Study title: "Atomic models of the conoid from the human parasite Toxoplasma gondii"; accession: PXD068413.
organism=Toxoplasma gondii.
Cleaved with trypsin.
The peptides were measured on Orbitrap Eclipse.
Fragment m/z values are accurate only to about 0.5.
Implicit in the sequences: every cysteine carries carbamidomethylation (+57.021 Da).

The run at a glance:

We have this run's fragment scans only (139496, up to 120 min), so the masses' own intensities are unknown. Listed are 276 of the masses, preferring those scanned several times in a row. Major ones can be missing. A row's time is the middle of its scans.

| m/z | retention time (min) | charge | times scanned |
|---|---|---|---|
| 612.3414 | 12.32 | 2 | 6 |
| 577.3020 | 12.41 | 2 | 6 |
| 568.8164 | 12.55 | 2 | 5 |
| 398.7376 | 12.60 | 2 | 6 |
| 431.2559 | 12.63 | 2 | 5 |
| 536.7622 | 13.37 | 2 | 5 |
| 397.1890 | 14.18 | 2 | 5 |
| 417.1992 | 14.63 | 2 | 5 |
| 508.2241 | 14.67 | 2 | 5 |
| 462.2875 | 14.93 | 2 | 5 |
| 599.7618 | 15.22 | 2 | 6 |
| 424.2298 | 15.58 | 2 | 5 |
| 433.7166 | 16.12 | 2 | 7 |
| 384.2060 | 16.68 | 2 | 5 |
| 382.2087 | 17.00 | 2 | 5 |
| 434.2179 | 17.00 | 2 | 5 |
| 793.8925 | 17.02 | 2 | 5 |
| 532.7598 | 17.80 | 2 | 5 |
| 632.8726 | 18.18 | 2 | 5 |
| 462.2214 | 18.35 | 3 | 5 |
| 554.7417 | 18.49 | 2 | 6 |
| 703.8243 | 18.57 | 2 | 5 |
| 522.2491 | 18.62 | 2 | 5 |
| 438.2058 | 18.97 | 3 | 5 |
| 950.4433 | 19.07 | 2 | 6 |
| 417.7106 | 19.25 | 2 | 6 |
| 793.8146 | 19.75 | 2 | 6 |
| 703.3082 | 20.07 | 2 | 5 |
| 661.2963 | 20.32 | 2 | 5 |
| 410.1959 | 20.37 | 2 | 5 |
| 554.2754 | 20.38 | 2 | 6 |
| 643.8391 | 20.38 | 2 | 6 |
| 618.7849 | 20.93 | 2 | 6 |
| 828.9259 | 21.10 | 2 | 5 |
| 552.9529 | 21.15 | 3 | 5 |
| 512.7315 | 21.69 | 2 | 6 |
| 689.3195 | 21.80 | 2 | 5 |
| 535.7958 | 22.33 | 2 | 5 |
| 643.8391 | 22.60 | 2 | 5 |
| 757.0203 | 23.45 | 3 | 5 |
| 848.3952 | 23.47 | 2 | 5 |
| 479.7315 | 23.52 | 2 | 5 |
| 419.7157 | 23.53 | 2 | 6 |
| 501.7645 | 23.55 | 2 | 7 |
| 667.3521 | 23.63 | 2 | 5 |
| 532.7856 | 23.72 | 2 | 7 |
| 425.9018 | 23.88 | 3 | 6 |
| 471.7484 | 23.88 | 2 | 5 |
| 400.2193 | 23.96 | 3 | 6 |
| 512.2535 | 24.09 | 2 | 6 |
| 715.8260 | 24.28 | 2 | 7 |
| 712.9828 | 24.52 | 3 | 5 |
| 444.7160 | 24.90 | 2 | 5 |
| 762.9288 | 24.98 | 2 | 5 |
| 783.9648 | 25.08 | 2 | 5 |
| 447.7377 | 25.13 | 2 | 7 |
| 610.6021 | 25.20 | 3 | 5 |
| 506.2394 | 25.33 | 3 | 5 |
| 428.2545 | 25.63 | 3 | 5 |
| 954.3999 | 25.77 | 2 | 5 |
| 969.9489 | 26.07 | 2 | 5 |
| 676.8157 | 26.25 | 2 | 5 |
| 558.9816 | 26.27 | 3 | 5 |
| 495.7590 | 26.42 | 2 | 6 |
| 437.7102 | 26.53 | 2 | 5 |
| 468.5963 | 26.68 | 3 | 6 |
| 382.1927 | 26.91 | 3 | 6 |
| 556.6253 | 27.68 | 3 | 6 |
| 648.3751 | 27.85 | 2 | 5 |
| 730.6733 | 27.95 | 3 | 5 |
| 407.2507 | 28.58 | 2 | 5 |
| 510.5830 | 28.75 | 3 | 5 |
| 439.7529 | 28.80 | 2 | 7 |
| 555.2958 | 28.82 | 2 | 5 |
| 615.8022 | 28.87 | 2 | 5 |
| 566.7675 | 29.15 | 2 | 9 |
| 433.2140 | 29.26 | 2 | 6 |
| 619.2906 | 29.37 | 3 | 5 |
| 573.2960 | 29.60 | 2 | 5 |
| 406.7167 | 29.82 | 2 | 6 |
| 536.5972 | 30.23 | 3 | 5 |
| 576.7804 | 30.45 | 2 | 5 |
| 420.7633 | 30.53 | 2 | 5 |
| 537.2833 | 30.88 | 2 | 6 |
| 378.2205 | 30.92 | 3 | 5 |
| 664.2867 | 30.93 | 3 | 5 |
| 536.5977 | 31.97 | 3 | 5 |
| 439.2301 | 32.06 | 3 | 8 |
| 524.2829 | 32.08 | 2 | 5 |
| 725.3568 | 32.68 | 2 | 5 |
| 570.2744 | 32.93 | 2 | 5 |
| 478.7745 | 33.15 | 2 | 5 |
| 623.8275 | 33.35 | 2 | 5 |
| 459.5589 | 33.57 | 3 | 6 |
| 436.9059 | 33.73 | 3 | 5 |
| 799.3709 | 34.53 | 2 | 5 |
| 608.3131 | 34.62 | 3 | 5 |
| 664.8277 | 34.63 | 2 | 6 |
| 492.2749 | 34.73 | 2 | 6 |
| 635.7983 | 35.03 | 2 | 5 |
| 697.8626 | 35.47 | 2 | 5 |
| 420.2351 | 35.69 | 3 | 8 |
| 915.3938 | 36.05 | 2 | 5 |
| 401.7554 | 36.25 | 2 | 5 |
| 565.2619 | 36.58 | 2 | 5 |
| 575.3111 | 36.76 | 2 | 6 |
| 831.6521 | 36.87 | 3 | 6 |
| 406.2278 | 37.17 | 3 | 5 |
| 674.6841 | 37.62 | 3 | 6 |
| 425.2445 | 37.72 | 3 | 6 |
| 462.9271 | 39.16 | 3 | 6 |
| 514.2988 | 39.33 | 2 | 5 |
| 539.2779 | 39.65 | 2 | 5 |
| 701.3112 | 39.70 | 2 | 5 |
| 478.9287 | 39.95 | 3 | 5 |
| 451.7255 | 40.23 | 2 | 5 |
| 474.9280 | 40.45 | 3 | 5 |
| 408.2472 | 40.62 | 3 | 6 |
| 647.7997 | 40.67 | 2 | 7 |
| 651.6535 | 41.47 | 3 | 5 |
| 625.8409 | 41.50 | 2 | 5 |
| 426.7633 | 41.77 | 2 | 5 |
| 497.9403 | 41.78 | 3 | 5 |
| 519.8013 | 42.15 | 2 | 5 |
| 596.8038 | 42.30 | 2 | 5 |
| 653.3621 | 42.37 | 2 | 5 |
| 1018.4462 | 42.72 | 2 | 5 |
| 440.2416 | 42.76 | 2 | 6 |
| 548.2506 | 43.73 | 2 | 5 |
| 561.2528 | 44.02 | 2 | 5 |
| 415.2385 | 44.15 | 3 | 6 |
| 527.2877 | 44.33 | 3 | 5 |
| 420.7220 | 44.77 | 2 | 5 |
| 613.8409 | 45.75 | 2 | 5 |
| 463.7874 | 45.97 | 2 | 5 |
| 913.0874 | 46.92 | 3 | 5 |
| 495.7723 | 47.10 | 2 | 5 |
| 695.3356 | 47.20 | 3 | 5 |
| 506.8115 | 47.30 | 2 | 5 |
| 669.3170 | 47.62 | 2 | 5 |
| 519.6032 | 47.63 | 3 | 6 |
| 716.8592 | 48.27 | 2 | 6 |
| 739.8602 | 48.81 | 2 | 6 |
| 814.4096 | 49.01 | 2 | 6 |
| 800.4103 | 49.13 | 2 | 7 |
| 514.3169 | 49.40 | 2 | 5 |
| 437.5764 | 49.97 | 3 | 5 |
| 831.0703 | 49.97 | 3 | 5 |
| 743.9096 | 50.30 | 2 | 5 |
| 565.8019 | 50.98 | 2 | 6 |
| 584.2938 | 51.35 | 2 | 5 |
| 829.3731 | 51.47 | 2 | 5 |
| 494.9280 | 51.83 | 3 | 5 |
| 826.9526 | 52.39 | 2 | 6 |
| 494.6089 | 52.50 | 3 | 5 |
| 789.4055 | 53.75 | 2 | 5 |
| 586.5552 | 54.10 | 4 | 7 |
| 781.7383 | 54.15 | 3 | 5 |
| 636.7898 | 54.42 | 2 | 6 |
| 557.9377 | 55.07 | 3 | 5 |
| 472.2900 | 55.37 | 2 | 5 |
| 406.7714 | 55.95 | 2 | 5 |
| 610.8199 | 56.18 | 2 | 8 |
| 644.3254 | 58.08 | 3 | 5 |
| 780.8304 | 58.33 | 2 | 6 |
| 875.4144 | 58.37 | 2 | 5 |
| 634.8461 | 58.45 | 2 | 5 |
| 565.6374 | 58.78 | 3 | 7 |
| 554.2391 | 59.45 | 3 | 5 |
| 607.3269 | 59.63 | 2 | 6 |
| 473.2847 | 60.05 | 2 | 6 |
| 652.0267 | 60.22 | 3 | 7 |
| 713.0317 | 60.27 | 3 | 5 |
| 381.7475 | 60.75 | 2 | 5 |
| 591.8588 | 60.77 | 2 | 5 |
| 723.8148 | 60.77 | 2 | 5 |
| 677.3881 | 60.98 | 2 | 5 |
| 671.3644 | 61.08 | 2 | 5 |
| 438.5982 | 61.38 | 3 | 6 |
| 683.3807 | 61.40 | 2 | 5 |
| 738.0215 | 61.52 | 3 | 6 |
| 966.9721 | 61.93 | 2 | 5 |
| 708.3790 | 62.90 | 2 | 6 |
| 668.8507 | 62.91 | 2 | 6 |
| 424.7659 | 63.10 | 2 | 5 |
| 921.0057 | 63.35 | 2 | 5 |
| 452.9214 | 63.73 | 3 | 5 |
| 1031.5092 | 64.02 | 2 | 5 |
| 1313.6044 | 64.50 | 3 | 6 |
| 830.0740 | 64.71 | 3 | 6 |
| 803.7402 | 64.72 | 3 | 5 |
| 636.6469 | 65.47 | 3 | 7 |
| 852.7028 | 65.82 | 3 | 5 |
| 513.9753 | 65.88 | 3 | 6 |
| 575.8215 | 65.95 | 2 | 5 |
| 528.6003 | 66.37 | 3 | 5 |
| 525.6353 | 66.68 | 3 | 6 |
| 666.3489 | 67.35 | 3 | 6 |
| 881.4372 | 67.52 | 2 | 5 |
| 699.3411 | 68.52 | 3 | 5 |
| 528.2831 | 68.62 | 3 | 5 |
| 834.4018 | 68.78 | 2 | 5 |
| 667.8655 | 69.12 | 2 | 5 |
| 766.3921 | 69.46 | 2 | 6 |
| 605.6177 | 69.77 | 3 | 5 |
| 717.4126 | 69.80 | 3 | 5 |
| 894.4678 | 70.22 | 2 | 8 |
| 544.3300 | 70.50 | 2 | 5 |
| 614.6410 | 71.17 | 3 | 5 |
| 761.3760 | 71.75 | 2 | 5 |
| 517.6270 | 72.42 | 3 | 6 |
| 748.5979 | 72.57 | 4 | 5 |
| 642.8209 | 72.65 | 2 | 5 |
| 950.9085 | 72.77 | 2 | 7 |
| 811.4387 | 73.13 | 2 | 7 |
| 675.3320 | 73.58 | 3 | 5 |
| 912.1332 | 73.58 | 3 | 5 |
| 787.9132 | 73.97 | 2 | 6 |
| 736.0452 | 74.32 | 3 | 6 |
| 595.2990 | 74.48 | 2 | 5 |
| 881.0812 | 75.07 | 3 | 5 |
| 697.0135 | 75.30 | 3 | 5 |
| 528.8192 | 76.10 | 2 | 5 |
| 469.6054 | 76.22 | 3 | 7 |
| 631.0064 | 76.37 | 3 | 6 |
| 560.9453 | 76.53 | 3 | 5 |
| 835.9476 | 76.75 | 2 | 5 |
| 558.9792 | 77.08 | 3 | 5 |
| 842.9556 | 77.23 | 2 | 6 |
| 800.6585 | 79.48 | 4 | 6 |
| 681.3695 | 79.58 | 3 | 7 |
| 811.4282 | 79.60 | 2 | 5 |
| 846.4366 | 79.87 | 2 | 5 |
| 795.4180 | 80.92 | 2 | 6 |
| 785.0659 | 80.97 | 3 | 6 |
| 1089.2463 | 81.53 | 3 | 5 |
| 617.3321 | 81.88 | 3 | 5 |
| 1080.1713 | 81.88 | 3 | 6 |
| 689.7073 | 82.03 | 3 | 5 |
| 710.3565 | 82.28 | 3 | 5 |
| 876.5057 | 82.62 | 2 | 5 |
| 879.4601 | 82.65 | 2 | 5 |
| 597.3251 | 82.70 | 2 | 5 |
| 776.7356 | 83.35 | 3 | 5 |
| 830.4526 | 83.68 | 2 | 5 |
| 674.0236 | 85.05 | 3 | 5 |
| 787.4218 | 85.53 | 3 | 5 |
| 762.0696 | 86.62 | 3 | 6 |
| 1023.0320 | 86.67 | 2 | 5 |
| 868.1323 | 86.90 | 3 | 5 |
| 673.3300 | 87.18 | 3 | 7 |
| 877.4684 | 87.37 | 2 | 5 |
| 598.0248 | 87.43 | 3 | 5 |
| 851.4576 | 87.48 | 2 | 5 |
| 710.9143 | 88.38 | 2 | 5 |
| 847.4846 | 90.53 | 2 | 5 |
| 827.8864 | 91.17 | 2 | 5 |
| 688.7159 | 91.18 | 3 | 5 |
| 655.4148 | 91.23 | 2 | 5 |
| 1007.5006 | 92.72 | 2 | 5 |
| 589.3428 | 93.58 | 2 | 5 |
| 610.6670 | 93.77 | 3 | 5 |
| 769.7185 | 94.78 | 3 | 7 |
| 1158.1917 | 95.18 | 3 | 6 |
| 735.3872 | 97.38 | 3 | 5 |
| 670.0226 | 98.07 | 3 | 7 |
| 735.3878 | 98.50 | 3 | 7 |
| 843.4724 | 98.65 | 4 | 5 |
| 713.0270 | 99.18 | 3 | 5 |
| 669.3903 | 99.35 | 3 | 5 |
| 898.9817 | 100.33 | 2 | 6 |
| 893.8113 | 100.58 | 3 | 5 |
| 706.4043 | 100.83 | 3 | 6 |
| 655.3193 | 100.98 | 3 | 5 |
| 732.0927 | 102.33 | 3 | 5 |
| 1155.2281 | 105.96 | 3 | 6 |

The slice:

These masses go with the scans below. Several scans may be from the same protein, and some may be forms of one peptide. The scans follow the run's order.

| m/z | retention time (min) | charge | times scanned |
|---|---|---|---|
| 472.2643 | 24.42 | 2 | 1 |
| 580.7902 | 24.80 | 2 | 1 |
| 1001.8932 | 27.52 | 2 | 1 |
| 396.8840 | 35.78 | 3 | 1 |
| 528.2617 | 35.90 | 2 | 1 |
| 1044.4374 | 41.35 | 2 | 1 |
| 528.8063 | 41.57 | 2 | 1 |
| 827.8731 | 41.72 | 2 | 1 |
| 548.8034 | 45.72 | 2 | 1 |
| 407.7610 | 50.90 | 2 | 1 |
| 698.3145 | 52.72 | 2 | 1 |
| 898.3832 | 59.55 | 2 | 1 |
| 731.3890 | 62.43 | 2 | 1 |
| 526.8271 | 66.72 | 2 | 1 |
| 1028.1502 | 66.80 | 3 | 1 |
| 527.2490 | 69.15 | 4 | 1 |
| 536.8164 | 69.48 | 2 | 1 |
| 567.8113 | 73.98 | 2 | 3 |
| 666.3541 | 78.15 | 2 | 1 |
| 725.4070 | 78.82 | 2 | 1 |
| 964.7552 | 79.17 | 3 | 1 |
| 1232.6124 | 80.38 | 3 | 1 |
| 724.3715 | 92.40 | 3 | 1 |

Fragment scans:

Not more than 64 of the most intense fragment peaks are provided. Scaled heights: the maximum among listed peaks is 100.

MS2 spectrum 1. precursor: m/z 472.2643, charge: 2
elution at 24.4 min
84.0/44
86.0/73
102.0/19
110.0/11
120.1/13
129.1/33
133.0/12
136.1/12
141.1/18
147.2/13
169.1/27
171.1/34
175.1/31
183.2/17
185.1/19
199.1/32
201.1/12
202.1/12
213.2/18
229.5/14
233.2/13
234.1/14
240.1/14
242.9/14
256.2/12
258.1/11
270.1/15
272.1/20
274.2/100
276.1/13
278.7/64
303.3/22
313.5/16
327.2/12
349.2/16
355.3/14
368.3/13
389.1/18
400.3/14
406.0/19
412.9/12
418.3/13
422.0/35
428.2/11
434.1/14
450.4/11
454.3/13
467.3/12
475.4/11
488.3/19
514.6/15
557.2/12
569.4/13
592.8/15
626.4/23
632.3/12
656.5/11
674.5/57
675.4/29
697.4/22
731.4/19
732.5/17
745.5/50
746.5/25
Fragment ions: 175.1 y1 +R, 274.2 y2 +V, 488.3 y4 +VD, 674.5 y6 +SV, 745.5 y7 +A, 422.0 y8^2 +P, 199.1 b2 +TP, 270.1 b3 +A, 256.2 y2-18, 569.4 y5-18, 171.1 a2, 675.4 y6+i, 746.5 y7+i
Ranked matches:
- TPASVVDVR	0.99
Protein: Cysteine repeat modular protein B (TGRH88_015880, A0A7J6KC99)

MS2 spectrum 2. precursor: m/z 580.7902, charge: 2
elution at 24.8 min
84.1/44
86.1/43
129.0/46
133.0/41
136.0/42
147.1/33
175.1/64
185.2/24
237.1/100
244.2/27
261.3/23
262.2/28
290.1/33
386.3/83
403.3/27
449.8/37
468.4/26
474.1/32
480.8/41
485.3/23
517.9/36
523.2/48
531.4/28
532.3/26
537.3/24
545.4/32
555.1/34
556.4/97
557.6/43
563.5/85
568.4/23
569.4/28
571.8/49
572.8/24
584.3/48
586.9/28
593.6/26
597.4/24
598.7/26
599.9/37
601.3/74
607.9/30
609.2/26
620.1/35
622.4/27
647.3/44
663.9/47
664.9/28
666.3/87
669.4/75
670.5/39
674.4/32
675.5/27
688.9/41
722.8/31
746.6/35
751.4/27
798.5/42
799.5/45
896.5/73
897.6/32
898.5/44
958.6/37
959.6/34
Fragment ions: 386.3 y4, 485.3 y5 +V, 556.4 y6 +A, 669.4 y7 +I, 798.5 y8 +E, 958.6 y9 +C, 185.2 b2-18, 175.1 y1 or a2, 571.8 parent-18^2, 86.1 imm. L/I, 557.6 y6+i, 670.5 y7+i
Ranked matches:
- TTCEIAVGPGR	0.98
Protein: Cysteine repeat modular protein B (TGRH88_015880, A0A7J6KC99)

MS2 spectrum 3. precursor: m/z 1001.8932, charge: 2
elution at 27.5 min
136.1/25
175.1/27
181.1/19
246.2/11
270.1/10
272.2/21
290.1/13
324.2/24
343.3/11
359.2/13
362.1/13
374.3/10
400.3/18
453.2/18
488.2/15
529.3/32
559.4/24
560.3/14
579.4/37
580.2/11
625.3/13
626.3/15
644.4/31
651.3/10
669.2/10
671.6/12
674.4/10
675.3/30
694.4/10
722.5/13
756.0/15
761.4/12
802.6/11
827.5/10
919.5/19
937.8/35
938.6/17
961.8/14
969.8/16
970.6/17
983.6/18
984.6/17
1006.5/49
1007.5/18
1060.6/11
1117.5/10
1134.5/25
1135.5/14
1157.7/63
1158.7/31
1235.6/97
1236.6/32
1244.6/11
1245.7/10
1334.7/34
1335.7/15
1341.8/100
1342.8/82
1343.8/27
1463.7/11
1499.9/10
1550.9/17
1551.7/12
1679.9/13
Fragment ions: 175.1 y1 +R, 272.2 y2 +P, 343.3 y3 +A, 400.3 y4 +G, 529.3 y5 +E, 644.4 y6 +D, 919.5 y8 +CD, 1006.5 y9 +S, 1134.5 y10 +Q, 1235.6 y11 +T, 1334.7 y12 +V, 1463.7 y13 +E, 1679.9 y15 +ES, 324.2 b2 +YC, 453.2 b3 +E, 669.2 b5 +SE, 1244.6 b10, 626.3 y6-18, 1117.5 y10-17, 651.3 b5-18, 1007.5 y9+i, 1135.5 y10+i, 1236.6 y11+i, 1245.7 b10+i, 1335.7 y12+i
Ranked matches:
- YCESEVTQSCDDEGAPR	0.99
Protein: Cysteine repeat modular protein B (TGRH88_015880, A0A7J6KC99)

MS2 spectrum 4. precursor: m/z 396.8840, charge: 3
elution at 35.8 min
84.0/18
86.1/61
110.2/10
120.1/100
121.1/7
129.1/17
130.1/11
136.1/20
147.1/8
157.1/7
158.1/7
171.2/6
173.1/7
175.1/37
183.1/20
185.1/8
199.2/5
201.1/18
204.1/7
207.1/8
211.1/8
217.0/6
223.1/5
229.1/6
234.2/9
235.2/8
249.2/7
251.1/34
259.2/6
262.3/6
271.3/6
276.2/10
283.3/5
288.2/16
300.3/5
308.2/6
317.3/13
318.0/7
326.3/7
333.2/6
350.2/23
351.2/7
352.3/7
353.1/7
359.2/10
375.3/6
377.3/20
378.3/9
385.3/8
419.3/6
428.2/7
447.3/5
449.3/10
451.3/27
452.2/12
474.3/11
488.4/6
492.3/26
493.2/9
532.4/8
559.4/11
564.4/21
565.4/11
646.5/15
Fragment ions: 175.1 y1 +R, 276.2 y2 +T, 377.3 y3 +T, 492.3 y4 +D, 251.1 b2 +LH, 350.2 b3 +V, 449.3 b4 +V, 157.1 y1-18, 259.2 y2-17, 474.3 y4-18, 532.4 b5-18, 359.2 y3-18 or y9^3, 86.1 imm. L/I, 110.2 imm. H, 120.1 imm. F, 351.2 b3+i, 493.2 y4+i
Ranked matches:
- LHVVTFDTTR	0.99
Protein: Cysteine repeat modular protein B (TGRH88_015880, A0A7J6KC99)

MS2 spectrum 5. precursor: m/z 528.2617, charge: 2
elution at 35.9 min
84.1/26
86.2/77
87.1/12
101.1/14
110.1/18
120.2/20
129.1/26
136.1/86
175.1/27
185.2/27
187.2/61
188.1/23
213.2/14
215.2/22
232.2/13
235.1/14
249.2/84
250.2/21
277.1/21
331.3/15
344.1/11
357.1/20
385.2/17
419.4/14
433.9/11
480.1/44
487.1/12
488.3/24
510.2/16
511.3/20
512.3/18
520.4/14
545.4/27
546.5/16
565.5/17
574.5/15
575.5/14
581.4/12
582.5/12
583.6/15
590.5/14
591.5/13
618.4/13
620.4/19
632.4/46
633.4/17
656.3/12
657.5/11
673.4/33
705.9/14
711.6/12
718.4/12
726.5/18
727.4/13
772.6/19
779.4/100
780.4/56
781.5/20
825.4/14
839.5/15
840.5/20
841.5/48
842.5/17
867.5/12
Fragment ions: 175.1 y1 +R, 488.3 y4 +PSE, 545.4 y5 +G, 632.4 y6 +S, 779.4 y7 +F, 277.1 b2 +YI, 511.3 b4 +FS, 249.2 a2, 86.2 imm. L/I, 120.2 imm. F, 633.4 y6+i, 780.4 y7+i
Ranked matches:
- YIFSGPSER	0.99
Protein: Cysteine repeat modular protein B (TGRH88_015880, A0A7J6KC99)

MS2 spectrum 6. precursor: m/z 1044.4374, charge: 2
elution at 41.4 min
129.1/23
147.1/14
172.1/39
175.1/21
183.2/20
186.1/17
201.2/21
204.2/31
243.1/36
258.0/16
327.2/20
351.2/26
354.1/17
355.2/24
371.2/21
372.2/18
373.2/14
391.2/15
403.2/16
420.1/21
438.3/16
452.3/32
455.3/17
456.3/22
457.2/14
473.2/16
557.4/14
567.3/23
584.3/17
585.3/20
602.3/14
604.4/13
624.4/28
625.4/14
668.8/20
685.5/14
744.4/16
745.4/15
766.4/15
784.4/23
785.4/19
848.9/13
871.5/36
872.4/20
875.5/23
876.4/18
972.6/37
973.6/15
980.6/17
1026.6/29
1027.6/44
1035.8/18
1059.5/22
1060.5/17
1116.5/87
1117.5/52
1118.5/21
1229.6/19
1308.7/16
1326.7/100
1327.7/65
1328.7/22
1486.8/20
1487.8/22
Fragment ions: 147.1 y1 +K, 204.2 y2 +G, 351.2 y3 +F, 452.3 y4 +T, 567.3 y5 +D, 624.4 y6 +G, 784.4 y7 +C, 871.5 y8 +S, 1059.5 y10 +ST, 1116.5 y11 +G, 1229.6 y12 +I, 1326.7 y13 +P, 1486.8 y14 +C, 172.1 b2 +GN, 243.1 b3 +A, 372.2 b4 +E, 473.2 b5 +T, 602.3 b6 +E, 129.1 y1-18, 186.1 y2-18, 766.4 y7-18, 354.1 b4-18, 355.2 b4-17, 455.3 b5-18, 456.3 b5-17, 584.3 b6-18, 585.3 b6-17, 972.6 y9 or b9, 1035.8 parent-18^2, 625.4 y6+i, 872.4 y8+i, 1060.5 y10+i, 1117.5 y11+i, 1327.7 y13+i, 1487.8 y14+i
Ranked matches:
- GNAETECPIGSTSCGDTFGK	0.99
Protein: Cysteine repeat modular protein B (TGRH88_015880, A0A7J6KC99)

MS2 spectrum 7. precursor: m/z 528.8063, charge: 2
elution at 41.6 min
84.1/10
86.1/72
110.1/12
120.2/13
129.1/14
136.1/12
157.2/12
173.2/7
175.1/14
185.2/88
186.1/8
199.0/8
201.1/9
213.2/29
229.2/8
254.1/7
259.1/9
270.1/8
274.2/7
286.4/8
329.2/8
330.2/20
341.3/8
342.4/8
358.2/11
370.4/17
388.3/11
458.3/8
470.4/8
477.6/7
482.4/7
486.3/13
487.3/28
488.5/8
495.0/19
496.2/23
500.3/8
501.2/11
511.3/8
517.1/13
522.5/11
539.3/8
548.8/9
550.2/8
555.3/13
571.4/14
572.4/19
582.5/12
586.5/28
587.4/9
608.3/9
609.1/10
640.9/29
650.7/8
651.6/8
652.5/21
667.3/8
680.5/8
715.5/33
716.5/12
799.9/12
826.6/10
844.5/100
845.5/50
Fragment ions: 175.1 y1 +R, 274.2 y2 +V, 388.3 y3 +N, 487.3 y4 +V, 586.5 y5 +V, 715.5 y6 +E, 844.5 y7 +E, 213.2 b2 +LV, 157.2 y1-18, 370.4 y3-18, 470.4 y4-17, 185.2 a2, 488.5 y4+i, 587.4 y5+i, 716.5 y6+i, 845.5 y7+i
Ranked matches:
- LVEEVVNVR	0.99
Protein: Cysteine repeat modular protein B (TGRH88_015880, A0A7J6KC99)

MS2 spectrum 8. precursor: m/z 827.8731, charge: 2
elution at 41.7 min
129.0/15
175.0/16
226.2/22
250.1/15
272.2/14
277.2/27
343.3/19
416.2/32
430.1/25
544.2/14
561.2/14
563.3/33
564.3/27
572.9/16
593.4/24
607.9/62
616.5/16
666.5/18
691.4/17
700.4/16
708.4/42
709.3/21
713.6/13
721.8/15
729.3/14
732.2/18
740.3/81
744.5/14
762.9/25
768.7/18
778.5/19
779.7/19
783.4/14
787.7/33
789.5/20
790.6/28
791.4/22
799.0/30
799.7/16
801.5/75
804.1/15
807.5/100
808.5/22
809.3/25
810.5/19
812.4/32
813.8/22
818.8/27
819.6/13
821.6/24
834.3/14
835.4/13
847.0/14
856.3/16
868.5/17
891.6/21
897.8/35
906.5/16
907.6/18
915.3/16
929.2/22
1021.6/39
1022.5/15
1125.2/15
Fragment ions: 175.0 y1 +R, 272.2 y2 +P, 343.3 y3 +A, 430.1 y4 +S, 593.4 y5 +Y, 708.4 y6 +D, 807.5 y7 +V, 906.5 y8 +V, 1021.6 y9 +D, 691.4 y6-17, 818.8 parent-18^2, 709.3 y6+i, 808.5 y7+i, 1022.5 y9+i
Ranked matches:
- IDGSNM[+15.9949]DVVDYSAPR	0.99
Protein: Cysteine repeat modular protein B (TGRH88_015880, A0A7J6KC99)

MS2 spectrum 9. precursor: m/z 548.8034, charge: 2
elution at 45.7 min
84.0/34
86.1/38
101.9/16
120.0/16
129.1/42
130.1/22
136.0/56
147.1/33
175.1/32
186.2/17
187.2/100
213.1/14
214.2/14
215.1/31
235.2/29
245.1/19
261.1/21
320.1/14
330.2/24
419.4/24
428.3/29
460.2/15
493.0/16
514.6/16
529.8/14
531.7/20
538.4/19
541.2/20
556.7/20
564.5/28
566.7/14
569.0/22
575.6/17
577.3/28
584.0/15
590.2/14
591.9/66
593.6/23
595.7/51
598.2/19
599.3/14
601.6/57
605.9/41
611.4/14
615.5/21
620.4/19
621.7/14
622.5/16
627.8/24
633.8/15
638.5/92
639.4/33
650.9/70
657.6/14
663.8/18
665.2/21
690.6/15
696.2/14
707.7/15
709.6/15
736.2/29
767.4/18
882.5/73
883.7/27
Fragment ions: 175.1 y1 +R, 428.3 y4 +PVG, 638.5 y6 +PL, 767.4 y7 +E, 882.5 y8 +D, 215.1 b2 +TL, 330.2 b3 +D, 214.2 y2-18, 187.2 a2, 86.1 imm. L/I, 639.4 y6+i, 883.7 y8+i
Ranked matches:
- TLDEPLPVGR	0.99
Protein: Cysteine repeat modular protein B (TGRH88_015880, A0A7J6KC99)

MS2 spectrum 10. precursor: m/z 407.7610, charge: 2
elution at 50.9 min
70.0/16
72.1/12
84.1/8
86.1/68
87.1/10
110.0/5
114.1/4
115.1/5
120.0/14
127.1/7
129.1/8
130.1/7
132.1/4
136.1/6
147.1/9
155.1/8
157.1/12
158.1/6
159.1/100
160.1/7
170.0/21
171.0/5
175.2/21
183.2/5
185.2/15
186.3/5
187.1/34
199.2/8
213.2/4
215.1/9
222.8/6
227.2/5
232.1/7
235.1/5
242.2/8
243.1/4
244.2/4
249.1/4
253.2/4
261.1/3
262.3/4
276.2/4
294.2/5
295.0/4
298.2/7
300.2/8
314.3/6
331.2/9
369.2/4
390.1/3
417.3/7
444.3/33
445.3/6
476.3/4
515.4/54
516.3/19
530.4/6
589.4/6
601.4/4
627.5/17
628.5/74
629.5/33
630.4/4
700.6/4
Fragment ions: 175.2 y1 +R, 232.1 y2 +G, 331.2 y3 +V, 444.3 y4 +L, 515.4 y5 +A, 628.5 y6 +L, 187.1 b2 +SV, 300.2 b3 +L, 157.1 y1-18, 215.1 y2-17, 159.1 a2, 72.1 imm. V, 86.1 imm. L/I, 445.3 y4+i, 516.3 y5+i, 629.5 y6+i
Ranked matches:
- SVLALVGR	0.99
Protein: Cysteine repeat modular protein B (TGRH88_015880, A0A7J6KC99)

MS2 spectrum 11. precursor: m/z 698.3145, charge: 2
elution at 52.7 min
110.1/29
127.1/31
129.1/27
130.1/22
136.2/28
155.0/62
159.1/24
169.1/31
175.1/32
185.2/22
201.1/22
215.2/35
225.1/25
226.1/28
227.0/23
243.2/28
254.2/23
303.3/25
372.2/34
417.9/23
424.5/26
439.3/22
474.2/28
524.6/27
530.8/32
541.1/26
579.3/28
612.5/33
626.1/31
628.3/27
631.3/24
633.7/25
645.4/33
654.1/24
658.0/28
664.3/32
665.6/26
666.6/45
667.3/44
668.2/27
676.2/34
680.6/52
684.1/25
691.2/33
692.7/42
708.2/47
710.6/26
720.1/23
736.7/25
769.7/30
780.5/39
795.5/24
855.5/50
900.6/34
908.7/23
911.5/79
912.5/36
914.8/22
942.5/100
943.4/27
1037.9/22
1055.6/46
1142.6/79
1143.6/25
Fragment ions: 175.1 y1 +R, 579.3 y4 +DEC, 708.2 y5 +E, 855.5 y6 +F, 942.5 y7 +S, 1055.6 y8 +L, 1142.6 y9 +S, 254.2 b3 +GPV, 127.1 a2, 226.1 a3, 943.4 y7+i, 1143.6 y9+i
Ranked matches:
- GPVSLSFEDECR	0.99
Protein: Cysteine repeat modular protein B (TGRH88_015880, A0A7J6KC99)

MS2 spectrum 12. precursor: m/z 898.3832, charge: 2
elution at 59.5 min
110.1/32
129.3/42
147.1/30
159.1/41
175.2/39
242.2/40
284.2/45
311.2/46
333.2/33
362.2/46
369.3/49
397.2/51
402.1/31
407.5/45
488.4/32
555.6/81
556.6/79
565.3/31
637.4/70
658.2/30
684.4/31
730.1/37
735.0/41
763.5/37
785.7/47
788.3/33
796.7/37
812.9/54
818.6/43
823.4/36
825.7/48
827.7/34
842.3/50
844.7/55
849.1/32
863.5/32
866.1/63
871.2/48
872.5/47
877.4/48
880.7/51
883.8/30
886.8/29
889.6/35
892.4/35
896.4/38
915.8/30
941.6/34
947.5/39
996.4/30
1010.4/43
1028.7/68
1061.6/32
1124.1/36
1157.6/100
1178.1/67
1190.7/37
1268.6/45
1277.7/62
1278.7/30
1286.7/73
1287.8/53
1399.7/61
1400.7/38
Fragment ions: 147.1 y1 +K, 362.2 y3 +TN, 637.4 y5 +FQ, 947.5 y7 +YF, 1061.6 y8 +N, 1190.7 y9 +E, 1277.7 y10 +S, 333.2 b3 +GDC, 129.3 y1-18, 402.1 b4-18, 889.6 parent-18^2, 1278.7 y10+i
Ranked matches:
- GDCSVSENYFFQTNK	0.90
Protein: Cysteine repeat modular protein B (TGRH88_015880, A0A7J6KC99)

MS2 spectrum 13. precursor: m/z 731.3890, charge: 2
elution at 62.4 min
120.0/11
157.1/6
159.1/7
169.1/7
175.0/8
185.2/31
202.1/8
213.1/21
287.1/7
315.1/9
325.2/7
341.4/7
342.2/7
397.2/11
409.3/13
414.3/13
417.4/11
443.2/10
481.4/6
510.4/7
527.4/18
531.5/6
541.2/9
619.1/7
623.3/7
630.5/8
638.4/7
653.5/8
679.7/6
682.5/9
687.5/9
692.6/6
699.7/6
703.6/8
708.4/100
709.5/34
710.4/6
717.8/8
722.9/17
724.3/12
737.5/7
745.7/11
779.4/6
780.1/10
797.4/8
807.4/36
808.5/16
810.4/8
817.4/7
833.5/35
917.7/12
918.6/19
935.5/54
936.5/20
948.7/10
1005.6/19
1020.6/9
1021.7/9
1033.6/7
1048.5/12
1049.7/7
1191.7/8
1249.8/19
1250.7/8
Fragment ions: 175.0 y1 +R, 409.3 y3 +FS, 708.4 y6 +PSD, 807.4 y7 +V, 935.5 y8 +Q, 1048.5 y9 +I, 1249.8 y11 +SN, 213.1 b2 +LV, 414.3 b4 +SN, 527.4 b5 +I, 157.1 y1-18, 918.6 y8-17, 397.2 b4-17, 510.4 b5-17, 638.4 b6-17, 737.5 b7-17, 833.5 b8-18, 185.2 a2, 120.0 imm. F, 709.5 y6+i, 808.5 y7+i, 936.5 y8+i, 1049.7 y9+i, 1250.7 y11+i
Ranked matches:
- LVSNIQVPSDFSR	0.99
Protein: Cysteine repeat modular protein B (TGRH88_015880, A0A7J6KC99)

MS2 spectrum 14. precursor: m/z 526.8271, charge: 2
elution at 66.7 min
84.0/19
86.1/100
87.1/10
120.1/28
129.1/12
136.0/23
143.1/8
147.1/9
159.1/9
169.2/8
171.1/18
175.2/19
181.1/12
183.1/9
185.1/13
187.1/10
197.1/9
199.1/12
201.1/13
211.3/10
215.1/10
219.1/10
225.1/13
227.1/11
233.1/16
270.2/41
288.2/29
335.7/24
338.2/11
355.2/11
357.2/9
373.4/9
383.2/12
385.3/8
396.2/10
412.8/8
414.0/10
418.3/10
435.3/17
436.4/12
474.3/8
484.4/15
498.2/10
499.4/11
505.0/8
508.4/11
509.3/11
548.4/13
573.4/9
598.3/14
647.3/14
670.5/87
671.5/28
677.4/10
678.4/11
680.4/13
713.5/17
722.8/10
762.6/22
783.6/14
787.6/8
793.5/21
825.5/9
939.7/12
Fragment ions: 175.2 y1 +R, 288.2 y2 +I, 474.3 y4 +AD, 573.4 y5 +V, 670.5 y6 +P, 335.7 y6^2, 783.6 y7 +L, 939.7 y9 +GV, 171.1 b2 +IG, 270.2 b3 +V, 383.2 b4 +L, 385.3 y3-18, 143.1 a2, 355.2 a4, 671.5 y6+i
Ranked matches:
- IGVLPVADIR	0.99
Protein: Cysteine repeat modular protein B (TGRH88_015880, A0A7J6KC99)

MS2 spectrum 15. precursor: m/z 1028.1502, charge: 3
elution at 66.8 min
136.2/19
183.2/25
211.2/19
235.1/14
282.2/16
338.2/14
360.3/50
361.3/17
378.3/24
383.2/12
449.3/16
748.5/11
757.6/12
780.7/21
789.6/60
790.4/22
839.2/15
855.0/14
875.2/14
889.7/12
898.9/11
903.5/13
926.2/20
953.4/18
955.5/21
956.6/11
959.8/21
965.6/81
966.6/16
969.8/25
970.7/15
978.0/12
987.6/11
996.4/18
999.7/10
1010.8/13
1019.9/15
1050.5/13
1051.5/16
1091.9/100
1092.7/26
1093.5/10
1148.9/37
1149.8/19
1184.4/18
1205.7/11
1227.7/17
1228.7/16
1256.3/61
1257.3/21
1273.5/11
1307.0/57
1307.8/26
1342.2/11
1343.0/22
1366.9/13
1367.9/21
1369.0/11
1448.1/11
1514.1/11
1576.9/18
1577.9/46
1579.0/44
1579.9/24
Fragment ions: 338.2 y2 +YR, 955.5 y8, 1205.7 y10 +HL, 926.2 y18^2, 969.8 y19^2 +S, 1091.9 y21^2 +PF, 1148.9 y22^2 +N, 1184.4 y23^2 +A, 1227.7 y24^2 +S, 1256.3 y25^2 +G, 1307.0 y26^2 +T, 1342.2 y27^2 +A, 965.6 y29^3 +PL, 875.2 b20^2, 449.3 y3-18, 1050.5 y9-18, 1051.5 y9-17, 789.6 y23^3 or y14^2, 136.2 imm. Y, 956.6 y8+i
Ranked matches:
- STPLATGSANPFSGGSASASQHLCGTVAEYR isolated at M+1	0.70
- STPLATGSANPFSGGSASASQ[+0.9840]HLCGTVAEYR	0.15
Protein: Cysteine repeat modular protein B (TGRH88_015880, A0A7J6KC99)

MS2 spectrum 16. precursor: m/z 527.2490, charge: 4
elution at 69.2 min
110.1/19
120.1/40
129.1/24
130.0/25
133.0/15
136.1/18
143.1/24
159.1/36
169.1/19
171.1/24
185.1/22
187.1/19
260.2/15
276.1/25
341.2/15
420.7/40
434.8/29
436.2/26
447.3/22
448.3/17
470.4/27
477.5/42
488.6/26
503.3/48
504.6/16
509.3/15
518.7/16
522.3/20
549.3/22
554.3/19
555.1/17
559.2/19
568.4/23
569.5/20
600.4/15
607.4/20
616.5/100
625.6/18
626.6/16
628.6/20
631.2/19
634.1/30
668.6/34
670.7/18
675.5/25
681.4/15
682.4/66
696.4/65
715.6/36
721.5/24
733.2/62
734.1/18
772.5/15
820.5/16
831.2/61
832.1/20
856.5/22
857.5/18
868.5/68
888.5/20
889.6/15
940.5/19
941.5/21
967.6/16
Fragment ions: 772.5 y7, 436.2 y8^2 +V, 504.6 y9^2 +H, 675.5 y12^2 +VLE, 733.2 y13^2 +D, 831.2 y15^2 +PV, 888.5 y16^2 +D, 171.1 b2 +VA, 856.5 b8, 129.1 y1-18, 187.1 y2-17, 143.1 a2, 110.1 imm. H
Ranked matches:
- VACDPVDVLEHVAAHCEGK	0.99
Protein: Cysteine repeat modular protein B (TGRH88_015880, A0A7J6KC99)

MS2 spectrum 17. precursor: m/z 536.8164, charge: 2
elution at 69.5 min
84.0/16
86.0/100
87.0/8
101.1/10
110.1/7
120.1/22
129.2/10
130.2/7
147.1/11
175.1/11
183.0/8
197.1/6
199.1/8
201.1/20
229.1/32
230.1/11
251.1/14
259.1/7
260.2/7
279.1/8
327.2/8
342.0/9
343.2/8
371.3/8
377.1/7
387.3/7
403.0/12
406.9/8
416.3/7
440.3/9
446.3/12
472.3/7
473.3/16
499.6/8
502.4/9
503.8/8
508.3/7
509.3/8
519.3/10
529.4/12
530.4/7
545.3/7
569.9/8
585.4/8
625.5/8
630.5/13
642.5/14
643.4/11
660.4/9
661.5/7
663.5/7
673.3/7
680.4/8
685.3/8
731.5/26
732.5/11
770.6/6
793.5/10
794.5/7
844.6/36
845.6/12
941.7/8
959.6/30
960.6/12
Fragment ions: 147.1 y1 +K, 260.2 y2 +L, 502.4 y4 +IE, 630.5 y5 +Q, 731.5 y6 +T, 844.6 y7 +L, 959.6 y8 +D, 229.1 b2 +ID, 129.2 y1-18, 371.3 y3-18, 941.7 y8-18, 201.1 a2, 732.5 y6+i, 845.6 y7+i, 960.6 y8+i
Ranked matches:
- IDLTQIELK	0.99
Protein: Cysteine repeat modular protein B (TGRH88_015880, A0A7J6KC99)

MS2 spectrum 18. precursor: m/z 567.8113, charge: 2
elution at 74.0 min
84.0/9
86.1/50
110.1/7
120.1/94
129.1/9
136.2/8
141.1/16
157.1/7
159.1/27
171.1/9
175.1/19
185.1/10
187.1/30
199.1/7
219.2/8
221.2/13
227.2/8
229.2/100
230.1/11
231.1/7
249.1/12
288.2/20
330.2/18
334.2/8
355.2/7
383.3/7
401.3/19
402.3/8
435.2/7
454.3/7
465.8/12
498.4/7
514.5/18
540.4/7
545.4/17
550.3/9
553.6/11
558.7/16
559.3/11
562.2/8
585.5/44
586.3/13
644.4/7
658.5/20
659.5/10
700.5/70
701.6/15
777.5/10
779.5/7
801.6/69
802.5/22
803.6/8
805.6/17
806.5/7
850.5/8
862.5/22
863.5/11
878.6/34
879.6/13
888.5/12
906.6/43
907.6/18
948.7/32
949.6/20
Fragment ions: 175.1 y1 +R, 288.2 y2 +L, 514.5 y4 +LL, 585.5 y5 +A, 700.5 y6 +D, 801.6 y7 +T, 948.7 y8 +F, 187.1 b2 +GE, 334.2 b3 +F, 435.2 b4 +T, 550.3 b5 +D, 157.1 y1-18, 383.3 y3-18, 159.1 a2, 401.3 y3 or y7^2, 86.1 imm. L/I, 120.1 imm. F, 586.3 y5+i, 701.6 y6+i, 802.5 y7+i, 949.6 y8+i
Ranked matches:
- GEFTDALLLR	0.99
Protein: Cysteine repeat modular protein B (TGRH88_015880, A0A7J6KC99)

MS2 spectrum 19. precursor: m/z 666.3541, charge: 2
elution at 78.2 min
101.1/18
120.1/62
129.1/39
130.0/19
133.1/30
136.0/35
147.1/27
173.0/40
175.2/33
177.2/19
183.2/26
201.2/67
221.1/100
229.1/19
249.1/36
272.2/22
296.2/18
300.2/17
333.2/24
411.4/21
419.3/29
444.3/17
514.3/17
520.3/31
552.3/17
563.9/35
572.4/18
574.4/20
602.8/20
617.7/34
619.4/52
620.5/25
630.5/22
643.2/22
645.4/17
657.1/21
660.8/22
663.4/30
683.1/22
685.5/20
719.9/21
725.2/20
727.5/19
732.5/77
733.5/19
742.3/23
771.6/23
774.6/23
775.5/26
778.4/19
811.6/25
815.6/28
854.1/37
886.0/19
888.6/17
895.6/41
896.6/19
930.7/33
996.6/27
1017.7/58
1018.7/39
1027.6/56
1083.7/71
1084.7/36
Fragment ions: 175.2 y1 +R, 272.2 y2 +P, 520.3 y4 +TF, 619.4 y5 +V, 732.5 y6 +L, 895.6 y7 +Y, 996.6 y8 +T, 1083.7 y9 +S, 249.1 b2 +TF, 221.1 a2, 419.3 y3 or b4-18, 120.1 imm. F, 136.0 imm. Y, 620.5 y5+i, 733.5 y6+i, 896.6 y7+i, 1084.7 y9+i
Ranked matches:
- TFSTYLVTFPR	0.99
Protein: Cysteine repeat modular protein B (TGRH88_015880, A0A7J6KC99)

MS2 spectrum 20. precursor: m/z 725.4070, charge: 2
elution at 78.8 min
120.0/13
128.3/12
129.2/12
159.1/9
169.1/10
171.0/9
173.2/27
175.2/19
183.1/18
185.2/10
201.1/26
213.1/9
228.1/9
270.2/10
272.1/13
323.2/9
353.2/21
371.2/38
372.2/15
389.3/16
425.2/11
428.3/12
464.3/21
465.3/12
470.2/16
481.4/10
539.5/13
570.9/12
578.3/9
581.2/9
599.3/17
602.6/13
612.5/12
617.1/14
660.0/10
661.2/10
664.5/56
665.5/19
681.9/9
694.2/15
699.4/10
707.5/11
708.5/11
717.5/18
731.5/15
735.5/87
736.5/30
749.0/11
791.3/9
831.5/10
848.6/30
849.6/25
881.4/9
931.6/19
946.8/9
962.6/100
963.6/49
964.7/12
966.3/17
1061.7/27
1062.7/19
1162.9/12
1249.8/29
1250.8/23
Fragment ions: 175.2 y1 +R, 464.3 y4 +AAF, 664.5 y6 +SL, 735.5 y7 +A, 848.6 y8 +L, 962.6 y9 +N, 1061.7 y10 +V, 1162.9 y11 +T, 1249.8 y12 +S, 201.1 b2 +VT, 389.3 b4 +ST, 183.1 b2-18, 270.2 b3-18, 371.2 b4-18, 173.2 a2, 120.0 imm. F, 665.5 y6+i, 736.5 y7+i, 963.6 y9+i, 1062.7 y10+i, 1250.8 y12+i
Ranked matches:
- VTSTVNLASLAAFR	0.99
Protein: Cysteine repeat modular protein B (TGRH88_015880, A0A7J6KC99)

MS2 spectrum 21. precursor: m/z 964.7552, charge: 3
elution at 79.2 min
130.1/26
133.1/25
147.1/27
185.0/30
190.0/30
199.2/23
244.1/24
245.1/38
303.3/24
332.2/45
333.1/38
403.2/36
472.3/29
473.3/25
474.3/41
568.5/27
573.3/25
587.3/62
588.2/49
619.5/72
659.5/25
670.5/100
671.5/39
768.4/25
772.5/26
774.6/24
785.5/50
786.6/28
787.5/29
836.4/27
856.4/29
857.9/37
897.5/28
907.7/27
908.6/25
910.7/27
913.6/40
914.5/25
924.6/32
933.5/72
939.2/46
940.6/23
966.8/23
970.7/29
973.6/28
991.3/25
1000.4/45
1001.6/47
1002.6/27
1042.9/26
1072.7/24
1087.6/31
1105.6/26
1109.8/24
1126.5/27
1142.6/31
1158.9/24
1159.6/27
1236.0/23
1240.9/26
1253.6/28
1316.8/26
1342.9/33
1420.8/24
Fragment ions: 147.1 y1 +K, 332.2 y3 +NA, 403.2 y4 +A, 474.3 y5 +A, 573.3 y6 +V, 670.5 y7 +P, 785.5 y8 +D, 856.4 y9 +A, 913.6 y10 +G, 1000.4 y11 +S, 1087.6 y12 +S, 130.1 y1-17, 768.4 y8-17, 1236.0 b25-18^2, 671.5 y7+i, 786.6 y8+i, 914.5 y10+i
Ranked matches:
- DGCPSSAEDSVLDEIDNSSGADPVAANAK isolated at M+1	0.98
Protein: Cysteine repeat modular protein B (TGRH88_015880, A0A7J6KC99)

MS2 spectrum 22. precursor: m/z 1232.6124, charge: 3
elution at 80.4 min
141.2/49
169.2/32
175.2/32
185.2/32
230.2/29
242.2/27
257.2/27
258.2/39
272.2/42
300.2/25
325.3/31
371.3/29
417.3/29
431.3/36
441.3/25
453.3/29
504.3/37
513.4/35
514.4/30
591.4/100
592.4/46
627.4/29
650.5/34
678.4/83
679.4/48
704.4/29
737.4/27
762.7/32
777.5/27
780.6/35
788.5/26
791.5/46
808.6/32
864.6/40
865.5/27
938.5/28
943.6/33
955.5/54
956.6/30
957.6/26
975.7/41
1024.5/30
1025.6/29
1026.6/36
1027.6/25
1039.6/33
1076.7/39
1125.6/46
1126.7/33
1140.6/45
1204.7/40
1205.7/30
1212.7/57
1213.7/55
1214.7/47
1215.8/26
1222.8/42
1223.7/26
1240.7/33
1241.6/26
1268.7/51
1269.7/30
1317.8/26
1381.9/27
Fragment ions: 175.2 y1 +R, 417.3 y3 +NQ, 504.3 y4 +S, 591.4 y5 +S, 704.4 y6 +L, 791.5 y7 +S, 938.5 y8 +M[+15.9949], 1039.6 y9 +T, 1140.6 y10 +T, 1268.7 y11 +Q, 1381.9 y12 +L, 242.2 b2 +LQ, 780.6 b7, 943.6 b8 +Y, 453.3 b4-18, 650.5 b6-17, 1204.7 b23-18^2, 592.4 y5+i, 1269.7 y11+i
Ranked matches:
- LQQTPVLYPSQQADDGVQSGSLLQTTM[+15.9949]SLSSNQR isolated at M+2	0.90
Protein: Cysteine repeat modular protein B (TGRH88_015880, A0A7J6KC99)

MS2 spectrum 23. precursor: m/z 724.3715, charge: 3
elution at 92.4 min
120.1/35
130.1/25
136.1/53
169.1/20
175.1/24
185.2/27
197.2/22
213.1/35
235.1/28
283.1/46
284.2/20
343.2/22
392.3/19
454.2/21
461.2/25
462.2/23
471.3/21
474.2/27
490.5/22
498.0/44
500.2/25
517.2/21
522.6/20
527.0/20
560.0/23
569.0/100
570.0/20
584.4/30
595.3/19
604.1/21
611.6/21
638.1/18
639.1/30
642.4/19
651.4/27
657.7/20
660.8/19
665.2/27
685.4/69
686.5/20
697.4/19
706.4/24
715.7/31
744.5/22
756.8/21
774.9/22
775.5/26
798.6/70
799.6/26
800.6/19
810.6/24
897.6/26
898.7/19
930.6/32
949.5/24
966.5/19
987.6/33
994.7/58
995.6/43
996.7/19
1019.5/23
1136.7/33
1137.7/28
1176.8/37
Fragment ions: 175.1 y1 +R, 343.2 y3 +PA, 471.3 y4 +Q, 584.4 y5 +L, 685.4 y6 +T, 798.6 y7 +I, 897.6 y8 +V, 994.7 y9 +P, 498.0 y9^2, 604.1 y11^2 +PD, 392.3 b3 +VYE, 665.2 b5 +LC, 638.1 b10^2, 235.1 a2, 136.1 imm. Y, 686.5 y6+i, 799.6 y7+i, 995.6 y9+i
Ranked matches:
- VYELCWNPDPVITLQPAR	0.99
Protein: Cysteine repeat modular protein B (TGRH88_015880, A0A7J6KC99)

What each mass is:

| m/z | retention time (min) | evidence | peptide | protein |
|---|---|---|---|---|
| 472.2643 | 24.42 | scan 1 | TPASVVDVR | TGRH88_015880 |
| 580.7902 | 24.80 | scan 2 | TTCEIAVGPGR | TGRH88_015880 |
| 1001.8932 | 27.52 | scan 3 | YCESEVTQSCDDEGAPR | TGRH88_015880 |
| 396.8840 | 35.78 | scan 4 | LHVVTFDTTR | TGRH88_015880 |
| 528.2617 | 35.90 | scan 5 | YIFSGPSER | TGRH88_015880 |
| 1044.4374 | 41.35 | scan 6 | GNAETECPIGSTSCGDTFGK | TGRH88_015880 |
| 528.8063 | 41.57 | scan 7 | LVEEVVNVR | TGRH88_015880 |
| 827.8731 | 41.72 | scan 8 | IDGSNM[+15.9949]DVVDYSAPR | TGRH88_015880 |
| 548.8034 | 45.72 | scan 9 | TLDEPLPVGR | TGRH88_015880 |
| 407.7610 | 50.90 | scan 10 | SVLALVGR | TGRH88_015880 |
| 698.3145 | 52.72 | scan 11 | GPVSLSFEDECR | TGRH88_015880 |
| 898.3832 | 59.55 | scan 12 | GDCSVSENYFFQTNK | TGRH88_015880 |
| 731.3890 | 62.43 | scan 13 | LVSNIQVPSDFSR | TGRH88_015880 |
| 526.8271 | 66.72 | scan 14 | IGVLPVADIR | TGRH88_015880 |
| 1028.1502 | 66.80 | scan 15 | STPLATGSANPFSGGSASASQHLCGTVAEYR isolated at M+1 (uncertain) | TGRH88_015880 |
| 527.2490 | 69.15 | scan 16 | VACDPVDVLEHVAAHCEGK | TGRH88_015880 |
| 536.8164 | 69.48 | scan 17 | IDLTQIELK | TGRH88_015880 |
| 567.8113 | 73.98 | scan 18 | GEFTDALLLR | TGRH88_015880 |
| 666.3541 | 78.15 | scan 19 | TFSTYLVTFPR | TGRH88_015880 |
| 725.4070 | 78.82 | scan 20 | VTSTVNLASLAAFR | TGRH88_015880 |
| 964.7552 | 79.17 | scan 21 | DGCPSSAEDSVLDEIDNSSGADPVAANAK isolated at M+1 | TGRH88_015880 |
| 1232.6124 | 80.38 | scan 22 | LQQTPVLYPSQQADDGVQSGSLLQTTM[+15.9949]SLSSNQR isolated at M+2 | TGRH88_015880 |
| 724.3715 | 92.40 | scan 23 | VYELCWNPDPVITLQPAR | TGRH88_015880 |

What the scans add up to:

- Scans 1, 2, 3, 4, 5, 6, 7, 8, 9, 10, 11, 12, 13, 14, 15, 16, 17, 18, 19, 20, 21, 22 and 23: 23 peptides of Cysteine repeat modular protein B (TGRH88_015880, A0A7J6KC99). These scans cover residues 614-623, 757-769, 1006-1019, 1092-1099, 1238-1247, 1321-1331, 1386-1414, 1455-1474, 1832-1842, 1979-1993, 2307-2316, 2484-2502, 2600-2617, 2974-3007, 3816-3862, 3985-3993, 4066-4074, 4154-4184, 4429-4443 and 4453-4462 of its 7603 residues.